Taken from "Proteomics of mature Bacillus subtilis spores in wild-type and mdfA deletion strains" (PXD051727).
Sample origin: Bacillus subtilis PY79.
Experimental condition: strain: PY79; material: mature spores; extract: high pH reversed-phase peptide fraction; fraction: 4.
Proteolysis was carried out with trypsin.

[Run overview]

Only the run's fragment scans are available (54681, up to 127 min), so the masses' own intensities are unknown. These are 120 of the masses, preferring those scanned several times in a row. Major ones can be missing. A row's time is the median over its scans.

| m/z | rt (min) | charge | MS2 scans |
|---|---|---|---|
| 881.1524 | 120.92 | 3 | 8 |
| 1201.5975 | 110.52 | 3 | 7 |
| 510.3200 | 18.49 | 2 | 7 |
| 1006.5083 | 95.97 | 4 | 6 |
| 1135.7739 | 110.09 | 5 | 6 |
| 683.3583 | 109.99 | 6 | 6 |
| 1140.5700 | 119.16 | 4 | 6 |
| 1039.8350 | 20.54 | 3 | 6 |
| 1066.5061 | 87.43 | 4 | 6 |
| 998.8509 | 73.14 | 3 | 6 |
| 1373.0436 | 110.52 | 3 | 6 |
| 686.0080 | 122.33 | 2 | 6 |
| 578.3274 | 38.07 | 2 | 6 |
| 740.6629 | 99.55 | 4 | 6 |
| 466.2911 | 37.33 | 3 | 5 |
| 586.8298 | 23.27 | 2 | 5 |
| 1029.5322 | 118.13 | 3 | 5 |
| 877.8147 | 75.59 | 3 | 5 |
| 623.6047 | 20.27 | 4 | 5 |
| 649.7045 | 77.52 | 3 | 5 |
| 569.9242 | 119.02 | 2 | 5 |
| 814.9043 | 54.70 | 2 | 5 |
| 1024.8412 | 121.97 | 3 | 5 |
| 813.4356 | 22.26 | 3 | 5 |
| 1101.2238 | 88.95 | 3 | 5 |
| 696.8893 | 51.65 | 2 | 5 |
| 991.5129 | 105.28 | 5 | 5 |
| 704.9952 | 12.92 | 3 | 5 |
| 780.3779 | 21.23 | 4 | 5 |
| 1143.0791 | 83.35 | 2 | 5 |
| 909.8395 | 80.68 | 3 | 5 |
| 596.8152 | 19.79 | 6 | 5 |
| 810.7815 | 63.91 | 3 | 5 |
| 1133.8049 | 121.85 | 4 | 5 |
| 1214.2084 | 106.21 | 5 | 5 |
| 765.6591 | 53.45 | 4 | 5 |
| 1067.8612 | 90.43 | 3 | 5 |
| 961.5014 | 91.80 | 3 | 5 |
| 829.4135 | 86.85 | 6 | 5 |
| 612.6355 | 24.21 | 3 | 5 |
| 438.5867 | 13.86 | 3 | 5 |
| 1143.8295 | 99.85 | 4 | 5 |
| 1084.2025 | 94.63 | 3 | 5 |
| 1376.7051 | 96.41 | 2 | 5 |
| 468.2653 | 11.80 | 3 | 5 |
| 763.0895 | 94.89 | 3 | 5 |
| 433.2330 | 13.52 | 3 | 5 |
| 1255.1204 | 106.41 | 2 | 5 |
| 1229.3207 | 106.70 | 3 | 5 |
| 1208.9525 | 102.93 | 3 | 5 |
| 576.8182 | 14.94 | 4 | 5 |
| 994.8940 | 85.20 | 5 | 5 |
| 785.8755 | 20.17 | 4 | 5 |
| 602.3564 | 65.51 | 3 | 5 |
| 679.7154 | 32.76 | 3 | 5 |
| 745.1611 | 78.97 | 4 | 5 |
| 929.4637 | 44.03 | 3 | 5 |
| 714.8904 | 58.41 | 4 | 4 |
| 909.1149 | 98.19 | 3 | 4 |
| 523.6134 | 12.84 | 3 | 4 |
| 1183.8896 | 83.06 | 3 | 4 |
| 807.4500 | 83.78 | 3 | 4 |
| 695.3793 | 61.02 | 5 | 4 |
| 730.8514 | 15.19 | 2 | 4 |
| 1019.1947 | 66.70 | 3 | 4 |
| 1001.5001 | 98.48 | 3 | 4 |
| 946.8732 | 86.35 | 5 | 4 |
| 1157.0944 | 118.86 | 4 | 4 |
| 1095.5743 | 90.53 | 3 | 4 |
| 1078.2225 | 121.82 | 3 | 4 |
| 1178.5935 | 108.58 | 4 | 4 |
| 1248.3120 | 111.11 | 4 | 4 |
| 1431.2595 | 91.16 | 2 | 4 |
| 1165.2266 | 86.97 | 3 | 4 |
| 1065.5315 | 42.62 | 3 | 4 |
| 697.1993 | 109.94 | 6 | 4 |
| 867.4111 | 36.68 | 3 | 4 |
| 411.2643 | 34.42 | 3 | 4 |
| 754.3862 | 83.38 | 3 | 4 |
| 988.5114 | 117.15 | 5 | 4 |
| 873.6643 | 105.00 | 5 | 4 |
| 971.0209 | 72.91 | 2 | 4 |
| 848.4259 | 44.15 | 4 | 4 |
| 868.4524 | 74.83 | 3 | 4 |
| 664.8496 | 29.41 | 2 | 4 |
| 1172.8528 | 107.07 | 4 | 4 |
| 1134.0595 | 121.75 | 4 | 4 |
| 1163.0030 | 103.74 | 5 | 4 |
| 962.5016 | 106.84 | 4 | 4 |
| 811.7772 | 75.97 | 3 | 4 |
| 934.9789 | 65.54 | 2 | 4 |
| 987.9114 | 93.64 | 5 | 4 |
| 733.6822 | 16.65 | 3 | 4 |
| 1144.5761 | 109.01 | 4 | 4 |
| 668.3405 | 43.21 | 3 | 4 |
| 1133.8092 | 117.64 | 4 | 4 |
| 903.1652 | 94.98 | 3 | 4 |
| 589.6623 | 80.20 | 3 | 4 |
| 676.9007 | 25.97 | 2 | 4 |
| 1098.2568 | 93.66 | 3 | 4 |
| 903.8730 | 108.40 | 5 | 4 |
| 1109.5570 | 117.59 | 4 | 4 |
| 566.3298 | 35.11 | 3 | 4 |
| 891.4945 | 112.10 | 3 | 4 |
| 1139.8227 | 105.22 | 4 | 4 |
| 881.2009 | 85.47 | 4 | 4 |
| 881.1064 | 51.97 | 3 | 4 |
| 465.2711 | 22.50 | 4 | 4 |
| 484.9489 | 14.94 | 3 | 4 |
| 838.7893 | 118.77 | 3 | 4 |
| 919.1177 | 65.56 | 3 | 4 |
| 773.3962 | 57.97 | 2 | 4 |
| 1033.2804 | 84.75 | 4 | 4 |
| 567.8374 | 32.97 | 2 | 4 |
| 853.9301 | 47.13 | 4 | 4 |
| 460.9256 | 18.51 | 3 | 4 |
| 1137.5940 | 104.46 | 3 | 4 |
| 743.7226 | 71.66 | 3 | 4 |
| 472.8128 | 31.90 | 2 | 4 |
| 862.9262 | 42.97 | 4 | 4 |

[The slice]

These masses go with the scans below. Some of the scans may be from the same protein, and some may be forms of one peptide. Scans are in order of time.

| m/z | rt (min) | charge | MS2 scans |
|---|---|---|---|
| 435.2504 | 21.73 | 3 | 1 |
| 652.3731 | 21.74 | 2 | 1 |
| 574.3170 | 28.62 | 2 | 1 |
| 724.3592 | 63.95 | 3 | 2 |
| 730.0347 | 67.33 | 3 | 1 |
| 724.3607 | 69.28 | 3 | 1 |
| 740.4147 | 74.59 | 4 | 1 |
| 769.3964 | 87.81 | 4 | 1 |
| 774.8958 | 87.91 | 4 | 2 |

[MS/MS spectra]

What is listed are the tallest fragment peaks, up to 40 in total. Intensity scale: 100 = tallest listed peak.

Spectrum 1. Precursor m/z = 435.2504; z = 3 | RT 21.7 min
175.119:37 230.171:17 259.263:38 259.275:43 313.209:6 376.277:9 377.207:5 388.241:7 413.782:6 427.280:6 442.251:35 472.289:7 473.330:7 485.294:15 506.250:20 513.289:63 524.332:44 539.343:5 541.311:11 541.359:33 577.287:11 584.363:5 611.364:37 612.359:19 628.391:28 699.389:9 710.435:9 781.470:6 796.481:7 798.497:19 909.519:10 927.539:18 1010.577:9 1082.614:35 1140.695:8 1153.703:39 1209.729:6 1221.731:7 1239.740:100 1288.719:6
Sequences that fit:
#1 [TMT6plex]-M[Oxidation]EAVSPIRR [99%]
Source protein: Uncharacterized hydrolase YugF (yugF, O05235)
Fragment ions: 175.119 [y1] | 541.359 [y4] | 628.391 [y5] | 798.497 [y7] | 927.539 [y8] | 377.207 [b1] | 506.250 [b2] | 577.287 [b3] | 313.209 [y2-H2O] | 427.280 [y3-NH3] | 524.332 [y4-NH3] | 611.364 [y5-NH3] | 710.435 [y6-NH3] | 781.470 [y7-NH3] | 442.251 [b2-CH4SO] | 513.289 [b3-CH4SO] | 612.359 [b4-CH4SO] | 699.389 [b5-CH4SO] | 230.171 [cleaved tag]

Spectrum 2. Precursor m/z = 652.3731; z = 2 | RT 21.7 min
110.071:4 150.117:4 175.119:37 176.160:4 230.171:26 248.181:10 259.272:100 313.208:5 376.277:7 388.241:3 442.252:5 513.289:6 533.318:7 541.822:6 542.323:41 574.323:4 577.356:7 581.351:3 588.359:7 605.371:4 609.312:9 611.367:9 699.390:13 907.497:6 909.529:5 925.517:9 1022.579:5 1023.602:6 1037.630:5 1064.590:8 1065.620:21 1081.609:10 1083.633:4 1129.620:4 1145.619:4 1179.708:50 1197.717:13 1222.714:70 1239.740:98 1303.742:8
Sequences that fit:
#1 [TMT6plex]-M[Oxidation]EAVSPIRR [60%]
Source protein: Uncharacterized hydrolase YugF (yugF, O05235), if the peptide is right
Fragment ions: 175.119 [y1] | 1129.620 [b8] | 313.208 [y2-H2O] | 611.367 [y5-NH3] | 909.529 [y8-H2O] | 442.252 [b2-CH4SO] | 513.289 [b3-CH4SO] | 699.390 [b5-CH4SO] | 1065.620 [b8-CH4SO] | 1303.742 [prec] | 230.171 [cleaved tag]

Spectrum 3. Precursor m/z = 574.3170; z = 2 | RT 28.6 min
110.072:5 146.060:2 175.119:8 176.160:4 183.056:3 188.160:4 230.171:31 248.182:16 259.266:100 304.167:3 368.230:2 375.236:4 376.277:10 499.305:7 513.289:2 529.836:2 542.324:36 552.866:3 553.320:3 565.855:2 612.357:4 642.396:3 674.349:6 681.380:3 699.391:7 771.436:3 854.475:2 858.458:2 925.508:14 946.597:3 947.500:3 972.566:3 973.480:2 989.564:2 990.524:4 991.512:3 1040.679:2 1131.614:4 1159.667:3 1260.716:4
Relative to scan 1, the neutral mass is about 156.11 Da lighter. The peaks in common include scan 1's y1. Moved by the same mass: scan 1's y7 to 642.396 (y6 here), y8 to 771.436 (y7 here).
Sequences that fit:
#1 [TMT6plex]-M[Oxidation]EAVSPIR [90%]
Source protein: Uncharacterized hydrolase YugF (yugF, O05235)
Fragment ions: 175.119 [y1] | 642.396 [y6] | 771.436 [y7] | 368.230 [y3-NH3] | 513.289 [b3-CH4SO] | 612.357 [b4-CH4SO] | 699.391 [b5-CH4SO] | 542.324 [prec-CH4SO 2+] | 230.171 [cleaved tag]

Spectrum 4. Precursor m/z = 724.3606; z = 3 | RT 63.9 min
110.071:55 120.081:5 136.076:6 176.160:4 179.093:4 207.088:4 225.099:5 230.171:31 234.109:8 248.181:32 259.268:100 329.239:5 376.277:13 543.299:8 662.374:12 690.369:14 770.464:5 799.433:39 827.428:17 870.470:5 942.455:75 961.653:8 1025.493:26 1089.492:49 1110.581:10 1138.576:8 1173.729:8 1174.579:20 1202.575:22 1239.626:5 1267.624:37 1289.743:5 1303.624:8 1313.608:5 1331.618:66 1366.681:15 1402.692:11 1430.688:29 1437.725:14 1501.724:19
Sequences that fit:
#1 [TMT6plex]-Q[Ammonia-loss]TTFHDM[Oxidation]IEVALHSVSQ [70%]
Source protein: Purine nucleoside phosphorylase DeoD-type (deoD, O34925), if the peptide is right
Fragment ions: 234.109 [y2] | 543.299 [b3] | 690.369 [b4] | 827.428 [b5] | 942.455 [b6] | 1089.492 [b7] | 1202.575 [b8] | 1331.618 [b9] | 1430.688 [b10] | 1501.724 [b11] | 1025.493 [b7-CH4SO] | 1138.576 [b8-CH4SO] | 1267.624 [b9-CH4SO] | 1313.608 [b9-H2O] | 1366.681 [b10-CH4SO] | 1437.725 [b11-CH4SO] | 662.374 [a4] | 799.433 [a5] | 1174.579 [a8] | 1303.624 [a9] | 1402.692 [a10] | 207.088 [internal-HS-H2O] | 225.099 [internal-HS] | 110.071 [imm(H)] | 120.081 [imm(F)] | 230.171 [cleaved tag]

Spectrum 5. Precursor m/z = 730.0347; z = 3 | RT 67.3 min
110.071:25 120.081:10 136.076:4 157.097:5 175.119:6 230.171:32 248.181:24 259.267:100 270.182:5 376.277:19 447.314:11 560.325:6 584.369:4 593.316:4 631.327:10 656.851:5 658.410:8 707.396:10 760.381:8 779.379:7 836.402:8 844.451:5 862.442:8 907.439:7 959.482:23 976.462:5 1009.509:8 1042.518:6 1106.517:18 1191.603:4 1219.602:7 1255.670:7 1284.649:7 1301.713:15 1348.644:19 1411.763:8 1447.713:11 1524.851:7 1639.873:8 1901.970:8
Sequences that fit:
#1 [TMT6plex]-QTTFHDM[Oxidation]IEVALHSVSQ [99%]
Source protein: Purine nucleoside phosphorylase DeoD-type (deoD, O34925)
Fragment ions: 560.325 [b3] | 707.396 [b4] | 844.451 [b5] | 959.482 [b6] | 1106.517 [b7] | 1219.602 [b8] | 1348.644 [b9] | 1447.713 [b10] | 1042.518 [b7-CH4SO] | 1284.649 [b9-CH4SO] | 1191.603 [a8] | 110.071 [imm(H)] | 120.081 [imm(F)] | 230.171 [cleaved tag]

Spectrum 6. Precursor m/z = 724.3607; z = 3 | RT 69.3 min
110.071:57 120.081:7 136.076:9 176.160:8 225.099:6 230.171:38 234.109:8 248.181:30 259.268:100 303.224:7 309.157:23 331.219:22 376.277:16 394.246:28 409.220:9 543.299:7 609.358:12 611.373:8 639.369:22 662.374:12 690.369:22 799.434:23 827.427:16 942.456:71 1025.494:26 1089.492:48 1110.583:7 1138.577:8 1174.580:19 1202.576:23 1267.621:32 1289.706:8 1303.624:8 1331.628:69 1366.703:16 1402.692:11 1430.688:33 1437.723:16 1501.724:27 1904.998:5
Compared with scan 5, this peptide measures about 17.02 Da lighter. Moved by the same mass: scan 5's b3 to 543.299, b4 to 690.369, b5 to 827.427, b6 to 942.456, b7 to 1089.492.
Sequences that fit:
#1 [TMT6plex]-Q[Ammonia-loss]TTFHDM[Oxidation]IEVALHSVSQ [65%]
#2 [TMT6plex]-TQ[Ammonia-loss]TFHDM[Oxidation]IEVALHSVSQ [5%]
Source protein: Purine nucleoside phosphorylase DeoD-type (deoD, O34925), if the peptide is right
Fragment ions (first sequence): 234.109 [y2] | 543.299 [b3] | 690.369 [b4] | 827.427 [b5] | 942.456 [b6] | 1089.492 [b7] | 1202.576 [b8] | 1331.628 [b9] | 1430.688 [b10] | 1501.724 [b11] | 1025.494 [b7-CH4SO] | 1138.577 [b8-CH4SO] | 1267.621 [b9-CH4SO] | 1437.723 [b11-CH4SO] | 662.374 [a4] | 799.434 [a5] | 1174.580 [a8] | 1303.624 [a9] | 1402.692 [a10] | 225.099 [internal-HS] | 409.220 [internal-ALHS] | 110.071 [imm(H)] | 120.081 [imm(F)] | 230.171 [cleaved tag]

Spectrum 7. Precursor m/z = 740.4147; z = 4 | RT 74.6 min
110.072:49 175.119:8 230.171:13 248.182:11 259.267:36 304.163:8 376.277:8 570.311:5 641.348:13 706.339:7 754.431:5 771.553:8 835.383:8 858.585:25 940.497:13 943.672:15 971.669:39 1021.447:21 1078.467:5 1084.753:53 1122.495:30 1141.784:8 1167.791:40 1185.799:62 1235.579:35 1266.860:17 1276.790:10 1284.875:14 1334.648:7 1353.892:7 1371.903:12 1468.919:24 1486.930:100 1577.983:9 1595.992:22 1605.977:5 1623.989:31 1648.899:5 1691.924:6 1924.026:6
Sequences that fit:
#1 [TMT6plex]-K[TMT6plex]ALSILTVSDHVLTGEETTAEER isolated at M+1 [99%]
Source protein: Purine nucleoside phosphorylase DeoD-type (deoD, O34925)
Fragment ions: 175.119 [y1] | 304.163 [y2] | 706.339 [y6] | 835.383 [y7] | 1021.447 [y9] | 1122.495 [y10] | 1235.579 [y11] | 1334.648 [y12] | 771.553 [b3] | 858.585 [b4] | 971.669 [b5] | 1084.753 [b6] | 1185.799 [b7] | 1284.875 [b8] | 1371.903 [b9] | 1486.930 [b10] | 1623.989 [b11] | 1167.791 [b7-H2O] | 1266.860 [b8-H2O] | 1353.892 [b9-H2O] | 1468.919 [b10-H2O] | 1605.977 [b11-H2O] | 943.672 [a5] | 1595.992 [a11] | 110.072 [imm(H)] | 230.171 [cleaved tag]

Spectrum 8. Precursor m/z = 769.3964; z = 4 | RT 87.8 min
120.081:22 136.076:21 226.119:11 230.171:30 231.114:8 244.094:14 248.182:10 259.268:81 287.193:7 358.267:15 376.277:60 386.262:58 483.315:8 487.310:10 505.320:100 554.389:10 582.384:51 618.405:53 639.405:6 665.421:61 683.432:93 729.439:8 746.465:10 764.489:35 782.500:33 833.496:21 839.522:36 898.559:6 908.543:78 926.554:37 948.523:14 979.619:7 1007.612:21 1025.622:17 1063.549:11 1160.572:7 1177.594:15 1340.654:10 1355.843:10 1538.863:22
Sequences that fit:
#1 [TMT6plex]-GVPVTVGSVFTADQFYNDDSQIEK[TMT6plex] [99%]
Source protein: Purine nucleoside phosphorylase DeoD-type (deoD, O34925)
Fragment ions: 376.277 [y1] | 505.320 [y2] | 618.405 [y3] | 746.465 [y4] | 833.496 [y5] | 948.523 [y6] | 1063.549 [y7] | 1177.594 [y8] | 1340.654 [y9] | 287.193 [b1] | 386.262 [b2] | 483.315 [b3] | 582.384 [b4] | 683.432 [b5] | 782.500 [b6] | 839.522 [b7] | 926.554 [b8] | 1025.622 [b9] | 487.310 [y2-H2O] | 729.439 [y4-NH3] | 1160.572 [y8-NH3] | 665.421 [b5-H2O] | 764.489 [b6-H2O] | 908.543 [b8-H2O] | 1007.612 [b9-H2O] | 358.267 [a2] | 554.389 [a4] | 898.559 [a8] | 244.094 [internal-DQ] | 120.081 [imm(F)] | 136.076 [imm(Y)] | 230.171 [cleaved tag]

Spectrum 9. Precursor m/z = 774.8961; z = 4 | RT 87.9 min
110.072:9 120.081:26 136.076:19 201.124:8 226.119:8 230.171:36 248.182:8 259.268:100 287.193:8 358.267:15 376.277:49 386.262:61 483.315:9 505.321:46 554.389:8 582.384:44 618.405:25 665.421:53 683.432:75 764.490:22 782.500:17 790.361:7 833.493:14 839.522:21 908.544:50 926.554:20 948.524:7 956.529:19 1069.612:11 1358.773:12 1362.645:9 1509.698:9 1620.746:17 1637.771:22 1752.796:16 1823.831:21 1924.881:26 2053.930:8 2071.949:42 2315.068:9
Compared with scan 8, this peptide measures about 22.00 Da heavier. The peaks in common include that scan's b6, b7, b8, y1, y2, y3, y5 and y6. Shifted by that mass: that scan's y9 to 1362.645.
Sequences that fit:
#1 [TMT6plex]-GVPVTVGSVFTADQFYNDDSQIEK[TMT6plex] with a sodium ion in place of a proton (+21.982 Da) (unlocalised) [90%]
Source protein: Purine nucleoside phosphorylase DeoD-type (deoD, O34925)
Fragment ions: 376.277 [y1] | 505.321 [y2] | 618.405 [y3] | 833.493 [y5] | 948.524 [y6] | 1362.645 [y9] | 1509.698 [y10] | 1637.771 [y11] | 1752.796 [y12] | 1823.831 [y13] | 1924.881 [y14] | 2071.949 [y15] | 2315.068 [y18] | 287.193 [b1] | 386.262 [b2] | 483.315 [b3] | 582.384 [b4] | 683.432 [b5] | 782.500 [b6] | 839.522 [b7] | 926.554 [b8] | 1620.746 [y11-NH3] | 2053.930 [y15-H2O] | 665.421 [b5-H2O] | 764.490 [b6-H2O] | 908.544 [b8-H2O] | 358.267 [a2] | 554.389 [a4] | 201.124 [internal-VT] | 120.081 [imm(F)] | 136.076 [imm(Y)] | 230.171 [cleaved tag]

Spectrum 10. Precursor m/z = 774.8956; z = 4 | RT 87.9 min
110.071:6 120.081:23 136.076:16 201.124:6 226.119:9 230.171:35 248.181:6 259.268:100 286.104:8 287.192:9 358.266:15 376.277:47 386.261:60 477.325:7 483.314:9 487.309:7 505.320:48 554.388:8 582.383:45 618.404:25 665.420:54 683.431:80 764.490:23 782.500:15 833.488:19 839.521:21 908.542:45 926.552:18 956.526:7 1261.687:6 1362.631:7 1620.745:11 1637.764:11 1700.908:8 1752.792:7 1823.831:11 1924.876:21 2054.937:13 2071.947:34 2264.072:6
The same precursor as scan 9 and at about the same time. The peaks in common include scan 9's y3, y5, y9, y11, y12, y13, y14 and y15.
Sequences that fit:
#1 [TMT6plex]-GVPVTVGSVFTADQFYNDDSQIEK[TMT6plex], carrying a sodium ion in place of a proton (+21.982 Da) at an undetermined site [90%]
Source protein: Purine nucleoside phosphorylase DeoD-type (deoD, O34925)
Fragment ions: 376.277 [y1] | 505.320 [y2] | 618.404 [y3] | 833.488 [y5] | 1362.631 [y9] | 1637.764 [y11] | 1752.792 [y12] | 1823.831 [y13] | 1924.876 [y14] | 2071.947 [y15] | 287.192 [b1] | 386.261 [b2] | 483.314 [b3] | 582.383 [b4] | 683.431 [b5] | 782.500 [b6] | 839.521 [b7] | 926.552 [b8] | 2264.072 [b19] | 487.309 [y2-H2O] | 1620.745 [y11-NH3] | 2054.937 [y15-NH3] | 665.420 [b5-H2O] | 764.490 [b6-H2O] | 908.542 [b8-H2O] | 358.266 [a2] | 554.388 [a4] | 201.124 [internal-VT] | 120.081 [imm(F)] | 136.076 [imm(Y)] | 230.171 [cleaved tag]

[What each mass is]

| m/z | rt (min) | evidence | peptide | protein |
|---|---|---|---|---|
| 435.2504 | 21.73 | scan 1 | [TMT6plex]-M[Oxidation]EAVSPIRR | yugF |
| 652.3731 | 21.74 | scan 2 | [TMT6plex]-M[Oxidation]EAVSPIRR (uncertain) | yugF, if the peptide is right |
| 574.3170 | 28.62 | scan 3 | [TMT6plex]-M[Oxidation]EAVSPIR | yugF |
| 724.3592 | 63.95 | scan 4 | [TMT6plex]-Q[Ammonia-loss]TTFHDM[Oxidation]IEVALHSVSQ (uncertain) | deoD, if the peptide is right |
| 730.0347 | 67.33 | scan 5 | [TMT6plex]-QTTFHDM[Oxidation]IEVALHSVSQ | deoD |
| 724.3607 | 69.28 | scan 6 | [TMT6plex]-Q[Ammonia-loss]TTFHDM[Oxidation]IEVALHSVSQ (uncertain) | deoD, if the peptide is right |
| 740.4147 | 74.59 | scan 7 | [TMT6plex]-K[TMT6plex]ALSILTVSDHVLTGEETTAEER isolated at M+1 | deoD |
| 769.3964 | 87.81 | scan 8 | [TMT6plex]-GVPVTVGSVFTADQFYNDDSQIEK[TMT6plex] | deoD |
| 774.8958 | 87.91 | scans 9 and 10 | [TMT6plex]-GVPVTVGSVFTADQFYNDDSQIEK[TMT6plex] with a sodium ion in place of a proton (+21.982 Da) (unlocalised) | deoD |

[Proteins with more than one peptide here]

- Scans 1 and 3: 2 peptides of Uncharacterized hydrolase YugF (yugF, O05235). These scans cover residues 1-9 of its 273 residues. Scan 2 may belong here too.
- Scans 5, 7, 8, 9 and 10: 3 peptides of Purine nucleoside phosphorylase DeoD-type (deoD, O34925). These scans cover residues 145-168 and 194-233 of its 233 residues. Scans 4 and 6 may belong here too.